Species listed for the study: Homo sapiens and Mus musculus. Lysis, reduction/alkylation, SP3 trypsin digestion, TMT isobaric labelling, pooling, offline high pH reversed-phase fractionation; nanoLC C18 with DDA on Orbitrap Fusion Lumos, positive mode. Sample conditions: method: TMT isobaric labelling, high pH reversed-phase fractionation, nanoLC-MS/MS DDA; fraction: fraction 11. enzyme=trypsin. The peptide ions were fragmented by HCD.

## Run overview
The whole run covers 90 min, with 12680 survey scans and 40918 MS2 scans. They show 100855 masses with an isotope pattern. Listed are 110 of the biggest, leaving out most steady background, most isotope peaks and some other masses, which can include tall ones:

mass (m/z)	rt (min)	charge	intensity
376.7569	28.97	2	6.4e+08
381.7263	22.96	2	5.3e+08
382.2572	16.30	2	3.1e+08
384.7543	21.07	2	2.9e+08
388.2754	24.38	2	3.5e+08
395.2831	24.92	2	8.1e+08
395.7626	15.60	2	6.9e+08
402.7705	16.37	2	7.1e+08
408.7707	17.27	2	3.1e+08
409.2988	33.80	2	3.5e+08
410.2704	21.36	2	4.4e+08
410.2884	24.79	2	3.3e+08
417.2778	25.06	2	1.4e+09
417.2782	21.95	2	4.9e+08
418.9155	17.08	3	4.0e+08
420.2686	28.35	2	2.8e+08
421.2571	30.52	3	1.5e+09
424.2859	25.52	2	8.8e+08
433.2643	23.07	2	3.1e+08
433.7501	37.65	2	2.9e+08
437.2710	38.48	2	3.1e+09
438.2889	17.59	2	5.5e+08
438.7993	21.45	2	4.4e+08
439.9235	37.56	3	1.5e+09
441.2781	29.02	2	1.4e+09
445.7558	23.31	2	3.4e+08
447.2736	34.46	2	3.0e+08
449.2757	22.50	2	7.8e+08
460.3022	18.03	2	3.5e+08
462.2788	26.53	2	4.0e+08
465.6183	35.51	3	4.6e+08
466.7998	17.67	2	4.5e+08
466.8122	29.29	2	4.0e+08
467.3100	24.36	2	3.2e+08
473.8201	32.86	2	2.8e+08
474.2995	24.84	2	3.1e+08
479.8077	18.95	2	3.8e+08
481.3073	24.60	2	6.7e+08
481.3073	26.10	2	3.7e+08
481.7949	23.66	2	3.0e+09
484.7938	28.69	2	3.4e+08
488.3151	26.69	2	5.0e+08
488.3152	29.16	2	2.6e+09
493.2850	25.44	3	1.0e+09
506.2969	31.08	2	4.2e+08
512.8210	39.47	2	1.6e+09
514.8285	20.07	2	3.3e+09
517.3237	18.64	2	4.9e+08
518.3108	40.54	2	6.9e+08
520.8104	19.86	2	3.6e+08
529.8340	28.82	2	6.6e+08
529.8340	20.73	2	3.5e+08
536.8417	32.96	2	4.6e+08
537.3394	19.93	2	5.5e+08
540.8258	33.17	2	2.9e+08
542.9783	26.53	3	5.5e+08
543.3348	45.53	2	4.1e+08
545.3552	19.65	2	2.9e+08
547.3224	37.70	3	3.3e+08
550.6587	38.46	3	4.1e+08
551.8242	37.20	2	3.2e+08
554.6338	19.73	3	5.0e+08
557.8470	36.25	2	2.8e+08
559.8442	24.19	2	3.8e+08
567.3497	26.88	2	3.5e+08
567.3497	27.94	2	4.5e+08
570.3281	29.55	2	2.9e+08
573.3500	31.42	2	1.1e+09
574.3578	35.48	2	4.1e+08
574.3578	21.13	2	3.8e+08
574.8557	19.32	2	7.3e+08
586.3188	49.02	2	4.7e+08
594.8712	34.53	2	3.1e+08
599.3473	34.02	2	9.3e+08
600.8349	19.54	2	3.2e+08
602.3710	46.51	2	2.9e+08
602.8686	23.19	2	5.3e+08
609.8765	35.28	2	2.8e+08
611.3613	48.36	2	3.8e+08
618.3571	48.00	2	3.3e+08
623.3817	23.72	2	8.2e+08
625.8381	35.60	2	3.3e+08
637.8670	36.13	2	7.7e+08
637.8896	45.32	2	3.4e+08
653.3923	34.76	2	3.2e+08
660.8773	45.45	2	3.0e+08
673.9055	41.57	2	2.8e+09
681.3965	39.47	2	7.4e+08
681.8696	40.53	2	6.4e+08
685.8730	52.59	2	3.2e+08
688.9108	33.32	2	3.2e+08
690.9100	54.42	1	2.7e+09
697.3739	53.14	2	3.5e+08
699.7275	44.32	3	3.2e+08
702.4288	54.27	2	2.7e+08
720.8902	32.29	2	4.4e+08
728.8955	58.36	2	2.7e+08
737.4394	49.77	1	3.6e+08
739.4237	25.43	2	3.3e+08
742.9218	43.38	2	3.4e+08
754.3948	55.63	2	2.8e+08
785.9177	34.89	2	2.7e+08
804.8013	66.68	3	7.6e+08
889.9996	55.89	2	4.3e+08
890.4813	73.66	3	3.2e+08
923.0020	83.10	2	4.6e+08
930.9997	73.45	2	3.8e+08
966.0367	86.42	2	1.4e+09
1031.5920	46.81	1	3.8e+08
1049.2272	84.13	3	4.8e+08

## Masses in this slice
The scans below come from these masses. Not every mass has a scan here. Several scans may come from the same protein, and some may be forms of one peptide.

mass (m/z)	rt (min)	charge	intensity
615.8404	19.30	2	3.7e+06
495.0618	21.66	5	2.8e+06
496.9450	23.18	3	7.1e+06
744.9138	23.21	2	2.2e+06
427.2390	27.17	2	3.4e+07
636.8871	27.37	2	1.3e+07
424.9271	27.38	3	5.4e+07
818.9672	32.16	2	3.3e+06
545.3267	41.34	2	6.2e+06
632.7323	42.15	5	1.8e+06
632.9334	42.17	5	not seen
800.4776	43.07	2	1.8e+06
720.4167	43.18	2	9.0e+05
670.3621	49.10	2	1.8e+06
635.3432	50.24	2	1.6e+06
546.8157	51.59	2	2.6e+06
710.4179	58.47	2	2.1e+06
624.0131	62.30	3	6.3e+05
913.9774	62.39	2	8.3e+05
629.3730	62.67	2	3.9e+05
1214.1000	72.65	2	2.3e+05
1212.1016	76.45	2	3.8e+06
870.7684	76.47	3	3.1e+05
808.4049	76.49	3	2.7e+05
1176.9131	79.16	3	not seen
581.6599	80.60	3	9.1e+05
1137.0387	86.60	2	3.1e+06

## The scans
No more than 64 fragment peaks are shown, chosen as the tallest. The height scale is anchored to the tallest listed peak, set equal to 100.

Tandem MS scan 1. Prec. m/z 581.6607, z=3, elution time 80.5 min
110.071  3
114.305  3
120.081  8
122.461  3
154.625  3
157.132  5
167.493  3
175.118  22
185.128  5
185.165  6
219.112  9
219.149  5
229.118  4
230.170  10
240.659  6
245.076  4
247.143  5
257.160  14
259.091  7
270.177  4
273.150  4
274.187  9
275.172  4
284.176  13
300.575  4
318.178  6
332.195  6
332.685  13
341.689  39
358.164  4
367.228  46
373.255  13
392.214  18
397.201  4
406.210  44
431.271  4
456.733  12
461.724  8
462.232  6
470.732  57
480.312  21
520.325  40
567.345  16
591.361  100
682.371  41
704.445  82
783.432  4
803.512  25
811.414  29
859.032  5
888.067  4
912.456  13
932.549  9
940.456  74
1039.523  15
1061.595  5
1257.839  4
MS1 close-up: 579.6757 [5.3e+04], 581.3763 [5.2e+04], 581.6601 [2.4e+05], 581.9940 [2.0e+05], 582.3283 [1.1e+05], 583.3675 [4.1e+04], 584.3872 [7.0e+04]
Rank 1: [TMT6plex]-HLSDEEVLAFVVR, very high, 99%
Protein: Serine/threonine-protein kinase LMTK3 (Lmtk3, Q5XJV6)
Matched peaks: immonium H = 110.071, immonium F = 120.081, int LA-CO = 157.132, y1 = 175.118, int LA = 185.128, int AF = 219.112, int FV-CO = 219.149, int EV = 229.118, cleaved tag = 230.170, b2++ = 240.659, int DE = 245.076, int FV = 247.143, y2-NH3 = 257.160, int EE = 259.091, y2 = 274.187, b3-H2O++ = 275.172, b3++ = 284.176, int AFV = 318.178, int LAF = 332.195, b4-H2O++ = 332.685, b4++ = 341.689, b1 = 367.228, y3 = 373.255, b5-H2O++ = 397.201, b5++ = 406.210, b6-H2O++ = 461.724, b6++ = 470.732, b2 = 480.312, y4 = 520.325, b3 = 567.345, y5 = 591.361, b4 = 682.371, y6 = 704.445, y7 = 803.512, b5 = 811.414, a6 = 912.456, y8 = 932.549, b6 = 940.456, b7 = 1039.523, y9 = 1061.595

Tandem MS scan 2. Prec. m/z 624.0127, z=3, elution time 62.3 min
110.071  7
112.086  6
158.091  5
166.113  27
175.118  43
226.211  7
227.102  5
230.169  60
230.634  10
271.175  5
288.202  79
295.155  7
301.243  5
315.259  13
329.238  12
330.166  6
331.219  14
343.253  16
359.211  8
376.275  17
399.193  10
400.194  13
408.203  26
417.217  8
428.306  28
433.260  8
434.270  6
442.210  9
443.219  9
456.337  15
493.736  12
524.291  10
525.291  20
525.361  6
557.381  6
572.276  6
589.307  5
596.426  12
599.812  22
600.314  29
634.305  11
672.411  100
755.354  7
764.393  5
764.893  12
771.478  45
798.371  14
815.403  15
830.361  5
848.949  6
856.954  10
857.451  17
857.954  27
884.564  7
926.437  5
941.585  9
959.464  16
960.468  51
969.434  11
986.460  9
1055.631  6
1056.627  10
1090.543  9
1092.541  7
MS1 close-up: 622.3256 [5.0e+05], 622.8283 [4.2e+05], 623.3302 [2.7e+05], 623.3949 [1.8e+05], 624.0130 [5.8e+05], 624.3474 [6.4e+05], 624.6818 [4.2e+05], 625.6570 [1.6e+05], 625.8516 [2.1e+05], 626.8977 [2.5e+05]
Rank 1: [TMT6plex]-IITDVIGNPEEERR, very high, 99%
Protein: SWI/SNF-related matrix-associated actin-dependent regulator of chromatin subfamily D member 2 (Smarcd2, Q99JR8)
Matched peaks: immonium R-NH3 = 112.086, y1-NH3 = 158.091, y2++ = 166.113, y1 = 175.118, int PE = 227.102, cleaved tag = 230.169, y3++ = 230.634, y4++ = 295.155, a1 = 315.259, int ITD = 330.166, y2 = 331.219, b1 = 343.253, y6-H2O++ = 399.193, y6++ = 408.203, b2 = 456.337, y8++ = 493.736, b3 = 557.381, y4-NH3 = 572.276, y4 = 589.307, y10++ = 599.812, y10++ 13C = 600.314, b4 = 672.411, y13++ = 764.393, b5 = 771.478, y6-NH3 = 798.371, y6 = 815.403, b6 = 884.564, b7 = 941.585, y8-NH3 = 969.434, y8 = 986.460, b8 = 1055.631

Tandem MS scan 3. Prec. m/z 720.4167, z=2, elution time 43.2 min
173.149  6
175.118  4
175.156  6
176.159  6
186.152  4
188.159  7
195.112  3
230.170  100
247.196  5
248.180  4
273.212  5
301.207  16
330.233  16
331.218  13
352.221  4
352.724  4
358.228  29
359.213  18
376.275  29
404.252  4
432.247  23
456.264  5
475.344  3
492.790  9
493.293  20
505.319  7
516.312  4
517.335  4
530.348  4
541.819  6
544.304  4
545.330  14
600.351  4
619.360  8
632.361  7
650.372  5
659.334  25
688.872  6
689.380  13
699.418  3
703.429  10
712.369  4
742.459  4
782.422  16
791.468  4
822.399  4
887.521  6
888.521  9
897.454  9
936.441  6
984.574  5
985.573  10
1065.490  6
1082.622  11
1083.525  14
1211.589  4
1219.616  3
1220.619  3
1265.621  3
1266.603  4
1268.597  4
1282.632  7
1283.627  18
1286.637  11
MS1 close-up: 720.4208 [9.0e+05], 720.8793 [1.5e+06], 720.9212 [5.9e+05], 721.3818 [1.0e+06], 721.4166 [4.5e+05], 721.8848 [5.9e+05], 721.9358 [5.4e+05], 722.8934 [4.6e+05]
Rank 1: [TMT6plex]-EPPPSPMVK[TMT6plex], high, 90%
Protein: Arf-GAP with GTPase, ANK repeat and PH domain-containing protein 2 (Agap2, Q3UHD9)
Matched peaks: cleaved tag = 230.170, a1 = 331.218, y4++ = 352.221, b1 = 359.213, y1 = 376.275, b2 = 456.264, y2 = 475.344, y7++ = 492.790, b4-H2O = 632.361, b4 = 650.372, y4 = 703.429, y6 = 887.521, y7 = 984.574
Probable co-eluting peptide: [TMT6plex]-QWDYNEK[TMT6plex], 2+, precursor 720.88. Ions: y2 = 505.319, b2 = 544.304, y3 = 619.360, b3 = 659.334, y4 = 782.422, b4 = 822.399, y5 = 897.454, b5 = 936.441, y6 = 1083.525

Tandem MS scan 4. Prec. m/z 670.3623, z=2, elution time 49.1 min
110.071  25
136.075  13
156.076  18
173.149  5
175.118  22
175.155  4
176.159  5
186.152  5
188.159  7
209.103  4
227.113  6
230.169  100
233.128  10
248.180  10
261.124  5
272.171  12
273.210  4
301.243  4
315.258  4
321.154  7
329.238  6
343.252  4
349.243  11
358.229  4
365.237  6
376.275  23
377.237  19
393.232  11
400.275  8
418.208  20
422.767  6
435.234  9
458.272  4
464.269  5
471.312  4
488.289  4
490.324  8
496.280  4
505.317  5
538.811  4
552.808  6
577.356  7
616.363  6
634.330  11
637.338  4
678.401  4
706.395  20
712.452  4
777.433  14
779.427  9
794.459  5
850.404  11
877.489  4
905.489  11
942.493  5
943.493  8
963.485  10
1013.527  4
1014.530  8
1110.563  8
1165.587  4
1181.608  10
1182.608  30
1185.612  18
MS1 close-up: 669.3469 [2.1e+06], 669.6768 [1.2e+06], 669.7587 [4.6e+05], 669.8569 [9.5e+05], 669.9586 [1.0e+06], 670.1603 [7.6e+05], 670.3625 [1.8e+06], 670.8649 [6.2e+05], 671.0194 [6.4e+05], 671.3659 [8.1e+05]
Rank 1: [TMT6plex]-FISEAQPYR, very high, 99%
Protein: Serine/threonine-protein kinase LMTK3 (Lmtk3, Q5XJV6)
Matched peaks: immonium Y = 136.075, y1 = 175.118, cleaved tag = 230.169, y2-NH3 = 321.154, a1 = 349.243, b1 = 377.237, y3-NH3 = 418.208, y3 = 435.234, b2 = 490.324, b3 = 577.356, y5 = 634.330, a4 = 678.401, b4 = 706.395, b5 = 777.433, y7 = 850.404, b6 = 905.489, y8 = 963.485

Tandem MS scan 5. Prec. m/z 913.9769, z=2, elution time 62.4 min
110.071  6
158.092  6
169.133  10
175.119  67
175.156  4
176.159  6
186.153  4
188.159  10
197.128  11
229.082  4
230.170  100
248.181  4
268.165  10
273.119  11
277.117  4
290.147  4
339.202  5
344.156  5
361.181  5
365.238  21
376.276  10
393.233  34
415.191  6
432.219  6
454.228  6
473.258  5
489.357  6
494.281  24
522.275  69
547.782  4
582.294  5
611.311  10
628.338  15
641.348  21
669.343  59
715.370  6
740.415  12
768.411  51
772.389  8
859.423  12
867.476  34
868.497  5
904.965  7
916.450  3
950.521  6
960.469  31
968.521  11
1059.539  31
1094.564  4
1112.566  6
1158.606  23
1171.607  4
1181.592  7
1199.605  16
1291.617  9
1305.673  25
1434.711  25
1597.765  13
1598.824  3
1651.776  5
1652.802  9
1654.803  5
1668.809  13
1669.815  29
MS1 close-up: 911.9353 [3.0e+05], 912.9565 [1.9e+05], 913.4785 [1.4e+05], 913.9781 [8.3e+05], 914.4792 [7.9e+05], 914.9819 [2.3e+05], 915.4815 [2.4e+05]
Rank 1: [TMT6plex]-YEFVVTSGSPVAADR, very high, 99%
Protein: Folliculin (Flcn, Q8QZS3)
Matched peaks: y1-NH3 = 158.092, int PV-CO = 169.133, y1 = 175.119, int PV = 197.128, cleaved tag = 230.170, int PVA = 268.165, y2-NH3 = 273.119, int EF = 277.117, y2 = 290.147, int PVAA = 339.202, y3-NH3 = 344.156, y3 = 361.181, a1 = 365.238, b1 = 393.233, y4-NH3 = 415.191, y4 = 432.219, int PVAAD = 454.228, a2 = 494.281, b2 = 522.275, y6-NH3 = 611.311, y6 = 628.338, a3 = 641.348, b3 = 669.343, y7 = 715.370, a4 = 740.415, b4 = 768.411, y8 = 772.389, y9 = 859.423, b5 = 867.476, precursor-H2O++ = 904.965, b6-H2O = 950.521, y10 = 960.469, b6 = 968.521, y11 = 1059.539, b8-H2O = 1094.564, b8 = 1112.566, y12 = 1158.606, a9 = 1171.607, b9-H2O = 1181.592, b9 = 1199.605, y13 = 1305.673, y14 = 1434.711

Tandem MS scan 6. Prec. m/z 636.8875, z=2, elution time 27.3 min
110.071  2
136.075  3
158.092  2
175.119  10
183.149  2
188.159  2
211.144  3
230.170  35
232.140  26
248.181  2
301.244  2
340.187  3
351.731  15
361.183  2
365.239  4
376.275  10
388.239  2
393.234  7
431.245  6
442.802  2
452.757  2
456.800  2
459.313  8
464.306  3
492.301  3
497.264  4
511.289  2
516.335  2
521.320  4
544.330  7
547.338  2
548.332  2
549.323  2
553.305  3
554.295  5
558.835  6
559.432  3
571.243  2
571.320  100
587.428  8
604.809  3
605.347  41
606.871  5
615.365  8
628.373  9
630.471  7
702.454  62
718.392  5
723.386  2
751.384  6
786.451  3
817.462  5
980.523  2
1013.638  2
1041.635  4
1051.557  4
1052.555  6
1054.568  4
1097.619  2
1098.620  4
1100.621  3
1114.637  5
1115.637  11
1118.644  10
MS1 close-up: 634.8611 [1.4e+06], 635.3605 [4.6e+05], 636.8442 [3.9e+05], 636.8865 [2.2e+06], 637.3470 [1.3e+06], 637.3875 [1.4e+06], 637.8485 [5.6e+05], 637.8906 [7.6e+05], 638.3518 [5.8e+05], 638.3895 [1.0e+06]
Rank 1: [TMT6plex]-K[TMT6plex]DPLEGR, very high, 98%
Protein: Malectin (Mlec, Q6ZQI3)
Matched peaks: y1-NH3 = 158.092, y1 = 175.119, int PL-CO = 183.149, int PL = 211.144, cleaved tag = 230.170, y2 = 232.140, int PLE = 340.187, y3 = 361.183, b4++ = 456.800, b5++ = 521.320, y5-H2O = 553.305, y5-NH3 = 554.295, a1 = 559.432, y5 = 571.320, b1 = 587.428, precursor-NH3++ = 628.373, b2 = 702.454, a5 = 1013.638, b5 = 1041.635

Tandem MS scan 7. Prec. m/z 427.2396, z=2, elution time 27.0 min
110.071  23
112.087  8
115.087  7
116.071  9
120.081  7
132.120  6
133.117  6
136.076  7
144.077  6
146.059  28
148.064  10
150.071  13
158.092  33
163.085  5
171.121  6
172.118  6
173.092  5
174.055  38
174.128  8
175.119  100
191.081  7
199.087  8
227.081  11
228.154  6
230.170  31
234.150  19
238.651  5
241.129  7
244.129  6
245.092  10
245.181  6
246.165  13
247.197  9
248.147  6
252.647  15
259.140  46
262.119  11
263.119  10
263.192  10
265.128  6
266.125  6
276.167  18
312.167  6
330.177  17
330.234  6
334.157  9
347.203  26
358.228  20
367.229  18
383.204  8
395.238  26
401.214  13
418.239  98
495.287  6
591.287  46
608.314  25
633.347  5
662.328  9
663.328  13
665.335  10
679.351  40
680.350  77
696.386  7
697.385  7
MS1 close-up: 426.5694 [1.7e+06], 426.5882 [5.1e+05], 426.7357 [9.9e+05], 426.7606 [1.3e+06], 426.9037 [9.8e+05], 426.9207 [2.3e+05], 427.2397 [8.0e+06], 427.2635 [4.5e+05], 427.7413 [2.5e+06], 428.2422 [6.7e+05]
Rank 1: unknown

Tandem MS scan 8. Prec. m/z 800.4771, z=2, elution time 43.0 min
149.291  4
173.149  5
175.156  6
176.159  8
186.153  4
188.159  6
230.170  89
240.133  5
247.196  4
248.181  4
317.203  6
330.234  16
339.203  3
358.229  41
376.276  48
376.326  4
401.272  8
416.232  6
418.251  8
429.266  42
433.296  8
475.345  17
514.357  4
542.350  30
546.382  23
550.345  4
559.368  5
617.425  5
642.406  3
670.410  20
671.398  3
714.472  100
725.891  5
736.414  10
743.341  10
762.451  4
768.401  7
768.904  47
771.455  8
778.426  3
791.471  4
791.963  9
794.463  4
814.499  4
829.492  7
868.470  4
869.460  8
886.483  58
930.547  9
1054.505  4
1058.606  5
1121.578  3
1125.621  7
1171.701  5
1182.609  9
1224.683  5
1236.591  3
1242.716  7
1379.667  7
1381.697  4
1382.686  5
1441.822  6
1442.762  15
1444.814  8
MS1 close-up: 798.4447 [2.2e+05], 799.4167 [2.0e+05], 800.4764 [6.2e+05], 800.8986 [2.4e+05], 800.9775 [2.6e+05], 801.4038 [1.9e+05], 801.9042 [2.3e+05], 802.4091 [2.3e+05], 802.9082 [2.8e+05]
Rank 1: [TMT6plex]-QALQTDPAAVK[TMT6plex], very high, 99%
Protein: Unconventional myosin-IXb (Myo9b, Q9QY06)
Matched peaks: cleaved tag = 230.170, int PAA = 240.133, a1 = 330.234, int PAAV = 339.203, b1 = 358.229, y1 = 376.276, a2 = 401.272, b2 = 429.266, y2 = 475.345, a3 = 514.357, b3 = 542.350, y3 = 546.382, y4 = 617.425, b4 = 670.410, y5 = 714.472, b5 = 771.455, precursor-H2O++ = 791.471, precursor-NH3++ = 791.963, y6 = 829.492, b6-H2O = 868.470, b6-NH3 = 869.460, b6 = 886.483, y7 = 930.547, y8 = 1058.606, b9 = 1125.621, b10 = 1224.683, y10 = 1242.716

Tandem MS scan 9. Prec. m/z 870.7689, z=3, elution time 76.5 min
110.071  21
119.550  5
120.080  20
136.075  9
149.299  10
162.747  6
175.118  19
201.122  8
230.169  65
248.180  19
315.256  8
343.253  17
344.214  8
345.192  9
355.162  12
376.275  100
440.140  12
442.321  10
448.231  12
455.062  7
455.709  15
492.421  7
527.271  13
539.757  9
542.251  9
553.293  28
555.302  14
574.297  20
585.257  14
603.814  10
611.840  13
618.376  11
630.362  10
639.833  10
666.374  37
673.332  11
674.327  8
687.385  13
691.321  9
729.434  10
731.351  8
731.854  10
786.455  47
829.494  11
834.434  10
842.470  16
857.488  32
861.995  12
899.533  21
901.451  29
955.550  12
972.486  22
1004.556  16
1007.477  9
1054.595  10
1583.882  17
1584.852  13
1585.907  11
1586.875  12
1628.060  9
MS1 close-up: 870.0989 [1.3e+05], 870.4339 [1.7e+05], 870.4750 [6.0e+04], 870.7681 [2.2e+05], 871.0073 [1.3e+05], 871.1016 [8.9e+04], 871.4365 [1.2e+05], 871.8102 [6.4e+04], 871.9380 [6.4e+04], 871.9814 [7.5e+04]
Rank 1: [TMT6plex]-LVATDGAFSM[Oxidation]DGDIAPLQDIC[Carbamidomethyl]R, high, 90%
Protein: 2-amino-3-ketobutyrate coenzyme A ligase, mitochondrial (Gcat, O88986)
Matched peaks: immonium F = 120.080, y1 = 175.118, cleaved tag = 230.169, a1 = 315.256, b1 = 343.253, b2 = 442.321, y3 = 448.231, y5 = 691.321, b5 = 729.434, b6 = 786.455, a7 = 829.494, b7 = 857.488, y7 = 901.451, y8 = 972.486, b8 = 1004.556

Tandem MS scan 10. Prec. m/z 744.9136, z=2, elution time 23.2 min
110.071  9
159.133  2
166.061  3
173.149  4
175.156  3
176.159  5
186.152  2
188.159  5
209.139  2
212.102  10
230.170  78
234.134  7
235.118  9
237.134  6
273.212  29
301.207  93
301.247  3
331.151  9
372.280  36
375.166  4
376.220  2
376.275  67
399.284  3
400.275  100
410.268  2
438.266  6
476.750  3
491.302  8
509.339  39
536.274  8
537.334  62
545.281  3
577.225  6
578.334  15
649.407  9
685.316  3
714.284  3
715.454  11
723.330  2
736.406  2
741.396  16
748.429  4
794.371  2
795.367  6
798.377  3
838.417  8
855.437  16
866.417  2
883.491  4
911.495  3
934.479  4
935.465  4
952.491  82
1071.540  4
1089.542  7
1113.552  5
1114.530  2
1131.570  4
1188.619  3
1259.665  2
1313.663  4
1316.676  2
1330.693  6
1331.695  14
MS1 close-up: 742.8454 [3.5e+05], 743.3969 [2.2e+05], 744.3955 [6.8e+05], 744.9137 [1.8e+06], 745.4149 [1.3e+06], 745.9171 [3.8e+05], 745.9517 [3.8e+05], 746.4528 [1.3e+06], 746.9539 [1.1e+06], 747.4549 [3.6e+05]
Rank 1: [TMT6plex]-AVHPNYSDK[TMT6plex], very high, 99%
Protein: Aspartyl aminopeptidase (Dnpep, Q9Z2W0)
Matched peaks: immonium H = 110.071, int VH-CO = 209.139, int PN = 212.102, cleaved tag = 230.170, int HP = 235.118, int VH = 237.134, a1 = 273.212, b1 = 301.207, a2 = 372.280, int PNY = 375.166, y1 = 376.275, b2 = 400.275, y6++ = 476.750, y2 = 491.302, a3 = 509.339, y7-H2O++ = 536.274, b3 = 537.334, y7++ = 545.281, int PNYSD = 577.225, y3 = 578.334, precursor-NH3++ = 736.406, y4 = 741.396, b5 = 748.429, y5-NH3 = 838.417, y5 = 855.437, b6 = 911.495, y6-H2O = 934.479, y6-NH3 = 935.465, y6 = 952.491, y7-H2O = 1071.540, y7 = 1089.542, b8 = 1113.552, y8 = 1188.619

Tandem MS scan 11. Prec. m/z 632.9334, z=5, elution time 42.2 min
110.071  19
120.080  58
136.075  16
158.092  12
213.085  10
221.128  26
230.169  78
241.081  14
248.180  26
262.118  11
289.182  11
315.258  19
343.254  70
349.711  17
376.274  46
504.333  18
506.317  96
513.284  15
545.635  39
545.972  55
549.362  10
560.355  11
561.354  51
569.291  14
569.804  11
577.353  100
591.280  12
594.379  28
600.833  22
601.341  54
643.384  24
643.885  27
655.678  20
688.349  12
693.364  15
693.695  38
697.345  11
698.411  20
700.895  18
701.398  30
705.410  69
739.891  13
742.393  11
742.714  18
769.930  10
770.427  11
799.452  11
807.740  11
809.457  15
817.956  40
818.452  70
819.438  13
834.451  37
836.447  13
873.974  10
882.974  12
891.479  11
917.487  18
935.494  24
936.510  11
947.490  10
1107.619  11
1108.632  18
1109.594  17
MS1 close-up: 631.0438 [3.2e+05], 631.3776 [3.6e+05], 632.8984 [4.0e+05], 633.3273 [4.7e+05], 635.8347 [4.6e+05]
Rank 1: [TMT6plex]-IYAQETFNAEEPHDK[TMT6plex]ETHGQK[TMT6plex] selected as M+1, very high, 98%
Protein: Paternally-expressed gene 3 protein (Peg3, Q3URU2)
Matched peaks: immonium H = 110.071, immonium F = 120.080, immonium Y = 136.075, cleaved tag = 230.169, int FN = 262.118, a1 = 315.258, b1 = 343.254, y4++ = 349.711, y1 = 376.274, y2 = 504.333, b2 = 506.317, y9+++ = 513.284, y10+++ = 545.635, y10+++ 13C = 545.972, a3 = 549.362, y3 = 561.354, b3 = 577.353, y7++ = 643.384, y7++ 13C = 643.885, y14+++ = 693.364, y14+++ 13C = 693.695, y4 = 698.411, y8++ = 700.895, y8++ 13C = 701.398, b4 = 705.410, y15+++ = 742.393, y5 = 799.452, y10++ = 817.956, y10++ 13C = 818.452, b5 = 834.451, int PHDK[TMT6plex]E = 836.447, y11-NH3++ = 873.974, b6-H2O = 917.487, b6 = 935.494

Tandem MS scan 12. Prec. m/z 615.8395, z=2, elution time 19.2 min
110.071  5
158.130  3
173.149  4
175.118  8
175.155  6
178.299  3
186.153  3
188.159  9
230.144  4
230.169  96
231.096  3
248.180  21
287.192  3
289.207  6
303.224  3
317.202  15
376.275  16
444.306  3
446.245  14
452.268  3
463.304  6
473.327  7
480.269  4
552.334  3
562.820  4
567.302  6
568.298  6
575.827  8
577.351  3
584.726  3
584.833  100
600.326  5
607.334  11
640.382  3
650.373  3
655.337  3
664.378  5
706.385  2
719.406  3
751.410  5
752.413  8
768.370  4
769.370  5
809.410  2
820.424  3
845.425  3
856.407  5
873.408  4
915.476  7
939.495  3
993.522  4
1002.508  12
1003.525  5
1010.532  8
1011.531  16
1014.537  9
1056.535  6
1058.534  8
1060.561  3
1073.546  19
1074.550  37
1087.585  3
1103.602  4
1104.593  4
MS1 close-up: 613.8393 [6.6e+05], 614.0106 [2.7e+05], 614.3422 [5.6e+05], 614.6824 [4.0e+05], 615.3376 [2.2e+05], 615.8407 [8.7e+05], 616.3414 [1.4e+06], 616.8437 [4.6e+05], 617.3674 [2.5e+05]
Rank 1: [TMT6plex]-SYSSNSK[TMT6plex], high, 90%
Protein: MBT domain-containing protein 1 (Mbtd1, Q6P5G3) (or a close relative)
Matched peaks: cleaved tag = 230.169, a1 = 289.207, b1 = 317.202, y1 = 376.275, a2 = 452.268, y2 = 463.304, b2 = 480.269, b3 = 567.302, y3 = 577.351, precursor-NH3++ = 607.334, y4 = 664.378, y5 = 751.410, b5 = 768.370

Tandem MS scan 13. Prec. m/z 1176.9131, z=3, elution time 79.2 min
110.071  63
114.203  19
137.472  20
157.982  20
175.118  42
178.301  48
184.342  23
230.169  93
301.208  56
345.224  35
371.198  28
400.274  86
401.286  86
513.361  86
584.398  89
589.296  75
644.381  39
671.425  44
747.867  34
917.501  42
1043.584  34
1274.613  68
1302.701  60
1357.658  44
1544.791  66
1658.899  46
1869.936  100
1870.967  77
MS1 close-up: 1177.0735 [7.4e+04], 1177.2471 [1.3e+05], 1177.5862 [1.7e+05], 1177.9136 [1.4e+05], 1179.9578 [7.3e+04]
Rank 1: [TMT6plex]-AVLASMDNENM[Oxidation]HTPDIGGQGTTSQAIQDIIR, high, 90%
Protein: Isocitrate dehydrogenase [NAD] subunit gamma 1, mitochondrial (Idh3g, P70404)
Matched peaks: immonium H = 110.071, y1 = 175.118, cleaved tag = 230.169, b1 = 301.208, b2 = 400.274, y3 = 401.286, b3 = 513.361, b4 = 584.398, y5 = 644.381, b5 = 671.425, b7 = 917.501, y9 = 1043.584, b10 = 1274.613, y12 = 1302.701, b11-CH4SO = 1357.658, y15 = 1544.791, y18 = 1869.936

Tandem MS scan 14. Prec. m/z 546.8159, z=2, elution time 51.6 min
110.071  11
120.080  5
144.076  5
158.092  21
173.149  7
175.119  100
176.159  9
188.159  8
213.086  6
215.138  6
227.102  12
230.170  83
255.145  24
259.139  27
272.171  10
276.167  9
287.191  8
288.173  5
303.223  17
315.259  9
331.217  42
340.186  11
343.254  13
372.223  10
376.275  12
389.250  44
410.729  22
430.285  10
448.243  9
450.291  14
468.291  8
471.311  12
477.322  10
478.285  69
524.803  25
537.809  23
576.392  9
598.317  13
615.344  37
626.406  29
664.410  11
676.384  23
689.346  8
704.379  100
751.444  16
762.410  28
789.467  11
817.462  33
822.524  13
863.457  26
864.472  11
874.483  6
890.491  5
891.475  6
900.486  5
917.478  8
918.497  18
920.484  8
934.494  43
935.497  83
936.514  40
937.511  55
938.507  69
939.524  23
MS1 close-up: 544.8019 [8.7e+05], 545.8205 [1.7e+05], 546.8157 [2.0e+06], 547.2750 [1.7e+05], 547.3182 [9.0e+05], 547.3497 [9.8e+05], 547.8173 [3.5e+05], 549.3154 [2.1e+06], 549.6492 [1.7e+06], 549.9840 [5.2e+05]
Rank 1: [TMT6plex]-TFPELTR, high, 95%
Protein: Beta-hexosaminidase subunit alpha (Hexa, P29416)
Matched peaks: immonium F = 120.080, y1-NH3 = 158.092, y1 = 175.119, int LT = 215.138, int PE = 227.102, cleaved tag = 230.170, y2-NH3 = 259.139, y2 = 276.167, a1 = 303.223, b1 = 331.217, int PEL = 340.186, y3-NH3 = 372.223, y3 = 389.250, a2 = 450.291, b2 = 478.285, precursor-H2O++ = 537.809, y5-NH3 = 598.317, y5 = 615.344, a4 = 676.384, b4 = 704.379, y6 = 762.410, a5 = 789.467, b5 = 817.462

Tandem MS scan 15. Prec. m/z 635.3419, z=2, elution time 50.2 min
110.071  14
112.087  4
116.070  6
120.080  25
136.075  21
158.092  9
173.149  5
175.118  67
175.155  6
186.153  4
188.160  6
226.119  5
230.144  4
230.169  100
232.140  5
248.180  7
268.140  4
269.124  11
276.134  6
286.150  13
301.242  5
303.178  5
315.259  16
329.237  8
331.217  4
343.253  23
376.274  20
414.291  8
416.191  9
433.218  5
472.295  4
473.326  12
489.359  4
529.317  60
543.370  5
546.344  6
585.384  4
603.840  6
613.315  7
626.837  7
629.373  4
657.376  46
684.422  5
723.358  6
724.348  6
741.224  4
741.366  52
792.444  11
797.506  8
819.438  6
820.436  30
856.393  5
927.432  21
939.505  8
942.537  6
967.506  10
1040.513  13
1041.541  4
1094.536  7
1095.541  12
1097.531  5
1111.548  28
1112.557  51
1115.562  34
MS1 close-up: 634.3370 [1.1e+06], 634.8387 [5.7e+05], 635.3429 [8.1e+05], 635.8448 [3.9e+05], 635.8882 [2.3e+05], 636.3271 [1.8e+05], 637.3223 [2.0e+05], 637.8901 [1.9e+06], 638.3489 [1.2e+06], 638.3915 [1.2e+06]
Rank 1: [TMT6plex]-LADQYFQR, very high, 99%
Protein: Centrosomal protein POC5 (Poc5, Q9DBS8)
Matched peaks: immonium R-NH3 = 112.087, immonium F = 120.080, immonium Y = 136.075, y1-NH3 = 158.092, y1 = 175.118, cleaved tag = 230.169, int FQ = 276.134, y2-NH3 = 286.150, y2 = 303.178, a1 = 315.259, b1 = 343.253, b2 = 414.291, y3-NH3 = 433.218, b3 = 529.317, b4 = 657.376, y5 = 741.366, a5 = 792.444, b5 = 820.436, y6 = 856.393, y7 = 927.432, a6 = 939.505, b6 = 967.506

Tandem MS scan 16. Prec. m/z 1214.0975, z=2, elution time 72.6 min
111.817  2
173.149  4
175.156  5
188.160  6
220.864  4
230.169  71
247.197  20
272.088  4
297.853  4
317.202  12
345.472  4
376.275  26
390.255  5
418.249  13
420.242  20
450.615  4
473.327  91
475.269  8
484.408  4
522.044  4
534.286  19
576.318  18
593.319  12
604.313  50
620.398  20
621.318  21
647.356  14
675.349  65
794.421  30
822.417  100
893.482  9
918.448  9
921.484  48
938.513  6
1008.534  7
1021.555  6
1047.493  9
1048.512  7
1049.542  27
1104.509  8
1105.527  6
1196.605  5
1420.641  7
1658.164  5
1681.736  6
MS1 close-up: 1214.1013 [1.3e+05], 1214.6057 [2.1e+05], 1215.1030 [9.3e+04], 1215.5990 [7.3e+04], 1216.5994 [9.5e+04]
Rank 1: [TMT6plex]-W[Trp->Kynurenin]NSPAEEGLSDC[Carbamidomethyl]EVFPK[TMT6plex], high, 90%
Protein: Heat shock 70 kDa protein 4 (Hspa4, Q61316)
Matched peaks: cleaved tag = 230.169, y1 = 376.275, b1 = 420.242, y2 = 473.327, b2 = 534.286, a3 = 593.319, y3 = 620.398, b3 = 621.318, b6 = 918.448, y6 = 1008.534, b7 = 1047.493, b8 = 1104.509

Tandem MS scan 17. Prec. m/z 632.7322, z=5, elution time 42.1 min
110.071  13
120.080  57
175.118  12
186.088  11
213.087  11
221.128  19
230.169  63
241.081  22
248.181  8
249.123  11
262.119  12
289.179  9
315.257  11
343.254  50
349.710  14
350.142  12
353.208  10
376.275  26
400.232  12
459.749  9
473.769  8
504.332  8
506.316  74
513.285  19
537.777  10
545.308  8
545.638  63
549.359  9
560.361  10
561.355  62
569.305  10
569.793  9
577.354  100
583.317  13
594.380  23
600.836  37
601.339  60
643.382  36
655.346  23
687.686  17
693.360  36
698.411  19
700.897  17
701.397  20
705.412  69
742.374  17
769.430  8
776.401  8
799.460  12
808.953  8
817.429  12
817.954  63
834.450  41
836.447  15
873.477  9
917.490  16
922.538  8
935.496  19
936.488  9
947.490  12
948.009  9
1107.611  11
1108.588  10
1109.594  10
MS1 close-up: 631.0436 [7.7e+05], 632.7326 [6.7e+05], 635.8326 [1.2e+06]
Rank 1: [TMT6plex]-IYAQETFNAEEPHDK[TMT6plex]ETHGQK[TMT6plex], very high, 99%
Protein: Paternally-expressed gene 3 protein (Peg3, Q3URU2)
Matched peaks: immonium H = 110.071, immonium F = 120.080, int NA = 186.088, int TF-CO = 221.128, cleaved tag = 230.169, int TF = 249.123, int FN = 262.119, a1 = 315.257, b1 = 343.254, y4++ = 349.710, int PHD = 350.142, y1 = 376.275, y5++ = 400.232, y2 = 504.332, b2 = 506.316, y9+++ = 513.285, y10+++ = 545.638, a3 = 549.359, y3 = 561.355, b3 = 577.354, y7++ = 643.382, y13+++ = 655.346, y14+++ = 693.360, y4 = 698.411, y8++ = 700.897, y8++ 13C = 701.397, b4 = 705.412, y15+++ = 742.374, y9++ = 769.430, y5 = 799.460, y10-H2O++ = 808.953, b5-NH3 = 817.429, y10++ = 817.954, b5 = 834.450, int PHDK[TMT6plex]E = 836.447, y11-H2O++ = 873.477, b6-H2O = 917.490, b6 = 935.496

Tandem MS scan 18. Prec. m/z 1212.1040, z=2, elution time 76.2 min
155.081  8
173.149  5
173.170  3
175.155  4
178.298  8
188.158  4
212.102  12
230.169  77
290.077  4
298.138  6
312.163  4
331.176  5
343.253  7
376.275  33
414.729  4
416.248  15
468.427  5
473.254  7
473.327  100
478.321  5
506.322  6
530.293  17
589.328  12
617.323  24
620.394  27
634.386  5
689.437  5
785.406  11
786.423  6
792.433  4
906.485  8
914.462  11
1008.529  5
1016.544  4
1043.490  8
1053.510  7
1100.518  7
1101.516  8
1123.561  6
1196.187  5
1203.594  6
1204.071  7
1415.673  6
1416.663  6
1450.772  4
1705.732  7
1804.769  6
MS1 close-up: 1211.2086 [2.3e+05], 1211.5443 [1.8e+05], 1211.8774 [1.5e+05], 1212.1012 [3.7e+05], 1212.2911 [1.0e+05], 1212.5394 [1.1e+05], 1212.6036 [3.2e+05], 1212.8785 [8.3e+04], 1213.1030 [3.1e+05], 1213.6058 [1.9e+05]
Compared with scan 16, this peptide measures about 3.99 Da lighter. The peaks in common include that scan's y1, y2, y3 and y6. Moved by the same mass: that scan's b1 to 416.248, b2 to 530.293, b3 to 617.323, b6 to 914.462, b7 to 1043.490.
Rank 1: [TMT6plex]-WNSPAEEGLSDC[Carbamidomethyl]EVFPK[TMT6plex], very high, 99%
Protein: Heat shock 70 kDa protein 4 (Hspa4, Q61316)
Matched peaks: cleaved tag = 230.169, int C[Carbamidomethyl]E = 290.077, int PAE = 298.138, y1 = 376.275, b1 = 416.248, y2 = 473.327, b2 = 530.293, a3 = 589.328, b3 = 617.323, y3 = 620.394, b5 = 785.406, b6 = 914.462, y6 = 1008.529, b7 = 1043.490, b8 = 1100.518, b8 13C = 1101.516, y7 = 1123.561, precursor-NH3++ = 1203.594

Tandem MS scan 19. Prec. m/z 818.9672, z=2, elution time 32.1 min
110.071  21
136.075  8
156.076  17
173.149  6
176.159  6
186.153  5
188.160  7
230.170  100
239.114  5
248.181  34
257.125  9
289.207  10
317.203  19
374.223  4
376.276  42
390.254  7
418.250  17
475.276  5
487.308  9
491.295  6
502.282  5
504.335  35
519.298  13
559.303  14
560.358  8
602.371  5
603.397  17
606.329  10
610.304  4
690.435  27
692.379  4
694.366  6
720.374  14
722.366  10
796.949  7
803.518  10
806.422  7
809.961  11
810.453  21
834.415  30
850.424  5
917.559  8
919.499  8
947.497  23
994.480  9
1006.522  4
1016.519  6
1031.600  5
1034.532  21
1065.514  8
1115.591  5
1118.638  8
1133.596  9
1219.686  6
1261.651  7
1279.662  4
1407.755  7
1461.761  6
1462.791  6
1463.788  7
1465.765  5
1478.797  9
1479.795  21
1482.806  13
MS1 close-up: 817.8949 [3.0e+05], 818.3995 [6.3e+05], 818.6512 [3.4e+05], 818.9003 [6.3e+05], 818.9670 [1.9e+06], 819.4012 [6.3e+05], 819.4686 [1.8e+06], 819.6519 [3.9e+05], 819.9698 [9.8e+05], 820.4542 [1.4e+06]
Rank 1: [TMT6plex]-STTSNNLSVQK[TMT6plex], very high, 99%
Protein: Paternally-expressed gene 3 protein (Peg3, Q3URU2)
Matched peaks: cleaved tag = 230.170, a1 = 289.207, b1 = 317.203, y1 = 376.276, a2 = 390.254, b2 = 418.250, y2-NH3 = 487.308, y2 = 504.335, b3 = 519.298, b4 = 606.329, y4 = 690.435, a5 = 692.379, b5 = 720.374, y5 = 803.518, a6 = 806.422, precursor-H2O++ = 809.961, precursor-NH3++ = 810.453, b6 = 834.415, y6 = 917.559, a7 = 919.499, b7 = 947.497, b8-H2O = 1016.519, y7 = 1031.600, b8 = 1034.532, b9-H2O = 1115.591, y8 = 1118.638, b9 = 1133.596, y9 = 1219.686, b10 = 1261.651

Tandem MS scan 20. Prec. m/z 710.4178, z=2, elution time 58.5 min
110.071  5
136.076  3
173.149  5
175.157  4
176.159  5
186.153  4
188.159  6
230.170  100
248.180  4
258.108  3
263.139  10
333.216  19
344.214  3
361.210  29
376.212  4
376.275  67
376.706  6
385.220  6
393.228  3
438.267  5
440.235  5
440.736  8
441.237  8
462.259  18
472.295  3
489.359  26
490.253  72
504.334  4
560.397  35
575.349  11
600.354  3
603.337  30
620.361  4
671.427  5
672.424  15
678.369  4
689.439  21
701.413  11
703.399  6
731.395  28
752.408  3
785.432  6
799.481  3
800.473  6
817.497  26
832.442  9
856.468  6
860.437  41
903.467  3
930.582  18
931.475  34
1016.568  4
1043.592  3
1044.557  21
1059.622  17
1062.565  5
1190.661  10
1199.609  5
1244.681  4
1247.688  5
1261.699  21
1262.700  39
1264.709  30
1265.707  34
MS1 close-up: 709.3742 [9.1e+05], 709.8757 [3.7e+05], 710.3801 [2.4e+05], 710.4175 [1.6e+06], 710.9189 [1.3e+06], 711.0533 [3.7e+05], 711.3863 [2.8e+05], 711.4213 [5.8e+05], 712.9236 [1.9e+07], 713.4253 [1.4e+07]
Rank 1: [TMT6plex]-MEIQEAIK[TMT6plex], very high, 99%
Protein: SWI/SNF-related matrix-associated actin-dependent regulator of chromatin subfamily D member 2 (Smarcd2, Q99JR8)
Matched peaks: cleaved tag = 230.170, int QE = 258.108, a1 = 333.216, b1 = 361.210, y1 = 376.275, a2 = 462.259, y2 = 489.359, b2 = 490.253, y3 = 560.397, b3 = 603.337, y4-H2O = 671.427, y4 = 689.439, precursor-H2O++ = 701.413, a4 = 703.399, b4 = 731.395, y5-H2O = 799.481, y5-NH3 = 800.473, y5 = 817.497, a5 = 832.442, b5 = 860.437, y6 = 930.582, b6 = 931.475, a7 = 1016.568, b7 = 1044.557, y7 = 1059.622

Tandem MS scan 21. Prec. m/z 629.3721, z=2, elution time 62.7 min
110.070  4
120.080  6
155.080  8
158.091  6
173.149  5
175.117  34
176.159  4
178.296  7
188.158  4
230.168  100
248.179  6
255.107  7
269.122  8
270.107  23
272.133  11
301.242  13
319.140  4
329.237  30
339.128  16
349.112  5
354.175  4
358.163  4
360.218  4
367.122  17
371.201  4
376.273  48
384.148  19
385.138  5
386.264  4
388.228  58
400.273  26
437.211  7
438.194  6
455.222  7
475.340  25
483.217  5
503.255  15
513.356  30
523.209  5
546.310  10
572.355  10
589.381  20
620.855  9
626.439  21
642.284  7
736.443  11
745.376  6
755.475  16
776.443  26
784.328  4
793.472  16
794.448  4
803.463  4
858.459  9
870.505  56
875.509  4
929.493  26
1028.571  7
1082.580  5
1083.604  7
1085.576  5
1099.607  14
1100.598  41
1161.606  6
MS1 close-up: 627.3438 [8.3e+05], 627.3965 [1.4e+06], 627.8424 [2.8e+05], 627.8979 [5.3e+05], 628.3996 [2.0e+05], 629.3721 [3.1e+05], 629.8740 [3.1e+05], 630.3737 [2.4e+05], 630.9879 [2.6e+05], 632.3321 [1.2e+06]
Rank 1: [TMT6plex]-VALLEDVNR, very high, 99%
Protein: Unconventional myosin-IXb (Myo9b, Q9QY06)
Matched peaks: y1-NH3 = 158.091, y1 = 175.117, cleaved tag = 230.168, y2-NH3 = 272.133, a1 = 301.242, b1 = 329.237, y3-NH3 = 371.201, y3 = 388.228, b2 = 400.273, y4 = 503.255, b3 = 513.356, precursor-NH3++ = 620.855, b4 = 626.439, y6 = 745.376, b5 = 755.475, y7 = 858.459, b6 = 870.505, y8 = 929.493, b8 = 1083.604

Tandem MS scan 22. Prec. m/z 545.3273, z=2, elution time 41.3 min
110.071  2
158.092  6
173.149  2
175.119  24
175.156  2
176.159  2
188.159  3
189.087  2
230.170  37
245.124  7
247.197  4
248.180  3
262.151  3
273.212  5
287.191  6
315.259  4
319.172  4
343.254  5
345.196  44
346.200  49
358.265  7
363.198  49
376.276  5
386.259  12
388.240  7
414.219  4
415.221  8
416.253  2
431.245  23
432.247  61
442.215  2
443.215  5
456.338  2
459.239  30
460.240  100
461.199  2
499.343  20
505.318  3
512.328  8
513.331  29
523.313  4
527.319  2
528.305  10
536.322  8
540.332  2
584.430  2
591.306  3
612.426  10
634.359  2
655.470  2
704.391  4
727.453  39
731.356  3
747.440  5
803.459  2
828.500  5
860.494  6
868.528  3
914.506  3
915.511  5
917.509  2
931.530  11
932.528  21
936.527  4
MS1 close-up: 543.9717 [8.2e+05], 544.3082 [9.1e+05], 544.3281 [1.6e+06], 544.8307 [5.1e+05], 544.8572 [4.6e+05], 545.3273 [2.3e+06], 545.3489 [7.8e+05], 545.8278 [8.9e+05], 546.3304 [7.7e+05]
Rank 1: [TMT6plex]-GVLLDTSR, very high, 99%
Protein: Beta-hexosaminidase subunit alpha (Hexa, P29416)
Matched peaks: y1-NH3 = 158.092, y1 = 175.119, cleaved tag = 230.170, y2-NH3 = 245.124, y2 = 262.151, b1 = 287.191, a2 = 358.265, y3 = 363.198, b2 = 386.259, y4-NH3 = 461.199, b3 = 499.343, precursor-H2O++ = 536.322, a4 = 584.430, y5 = 591.306, b4 = 612.426, y6 = 704.391, b5 = 727.453, y7 = 803.459, b6 = 828.500

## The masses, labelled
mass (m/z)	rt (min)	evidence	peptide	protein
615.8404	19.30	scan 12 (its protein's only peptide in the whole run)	[TMT6plex]-SYSSNSK[TMT6plex]	Mbtd1 (or a close relative) (rests on one peptide)
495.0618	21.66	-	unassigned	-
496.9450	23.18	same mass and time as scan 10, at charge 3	[TMT6plex]-AVHPNYSDK[TMT6plex]	Dnpep
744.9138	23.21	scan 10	[TMT6plex]-AVHPNYSDK[TMT6plex]	Dnpep
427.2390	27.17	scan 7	unassigned	-
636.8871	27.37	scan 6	[TMT6plex]-K[TMT6plex]DPLEGR	Mlec
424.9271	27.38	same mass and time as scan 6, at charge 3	[TMT6plex]-K[TMT6plex]DPLEGR	Mlec
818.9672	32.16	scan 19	[TMT6plex]-STTSNNLSVQK[TMT6plex]	Peg3
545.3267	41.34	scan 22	[TMT6plex]-GVLLDTSR	Hexa
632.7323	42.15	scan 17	[TMT6plex]-IYAQETFNAEEPHDK[TMT6plex]ETHGQK[TMT6plex]	Peg3
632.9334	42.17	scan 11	[TMT6plex]-IYAQETFNAEEPHDK[TMT6plex]ETHGQK[TMT6plex] selected as M+1	Peg3
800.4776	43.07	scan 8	[TMT6plex]-QALQTDPAAVK[TMT6plex]	Myo9b
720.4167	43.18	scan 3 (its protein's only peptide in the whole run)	[TMT6plex]-EPPPSPMVK[TMT6plex]	Agap2 (rests on one peptide)
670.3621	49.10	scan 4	[TMT6plex]-FISEAQPYR	Lmtk3
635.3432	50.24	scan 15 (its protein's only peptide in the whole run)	[TMT6plex]-LADQYFQR	Poc5 (rests on one peptide)
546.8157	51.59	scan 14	[TMT6plex]-TFPELTR	Hexa
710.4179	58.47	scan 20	[TMT6plex]-MEIQEAIK[TMT6plex]	Smarcd2
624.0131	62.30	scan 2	[TMT6plex]-IITDVIGNPEEERR	Smarcd2
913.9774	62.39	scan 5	[TMT6plex]-YEFVVTSGSPVAADR	Flcn
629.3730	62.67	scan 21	[TMT6plex]-VALLEDVNR	Myo9b
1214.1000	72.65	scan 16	[TMT6plex]-W[Trp->Kynurenin]NSPAEEGLSDC[Carbamidomethyl]EVFPK[TMT6plex]	Hspa4
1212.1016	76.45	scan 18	[TMT6plex]-WNSPAEEGLSDC[Carbamidomethyl]EVFPK[TMT6plex]	Hspa4
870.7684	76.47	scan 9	[TMT6plex]-LVATDGAFSM[Oxidation]DGDIAPLQDIC[Carbamidomethyl]R	Gcat
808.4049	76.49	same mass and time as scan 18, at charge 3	[TMT6plex]-WNSPAEEGLSDC[Carbamidomethyl]EVFPK[TMT6plex]	Hspa4
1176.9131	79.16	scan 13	[TMT6plex]-AVLASMDNENM[Oxidation]HTPDIGGQGTTSQAIQDIIR	Idh3g
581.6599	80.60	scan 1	[TMT6plex]-HLSDEEVLAFVVR	Lmtk3
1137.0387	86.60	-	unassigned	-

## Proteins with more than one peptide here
- Scans 1 and 4: 2 peptides of Serine/threonine-protein kinase LMTK3 (Lmtk3, Q5XJV6). These scans cover residues 178-186 and 353-365 of its 1424 residues.
- Scans 2 and 20: 2 peptides of SWI/SNF-related matrix-associated actin-dependent regulator of chromatin subfamily D member 2 (Smarcd2, Q99JR8). These scans cover residues 178-185 and 481-494 of its 531 residues.
- Scans 8 and 21: 2 peptides of Unconventional myosin-IXb (Myo9b, Q9QY06). These scans cover residues 1706-1716 and 1790-1798 of its 2114 residues.
- Scans 11, 17 and 19: 2 peptides of Paternally-expressed gene 3 protein (Peg3, Q3URU2). These scans cover residues 920-951 of its 1571 residues.
- Scans 14 and 22: 2 peptides of Beta-hexosaminidase subunit alpha (Hexa, P29416). These scans cover residues 171-178 and 217-223 of its 528 residues.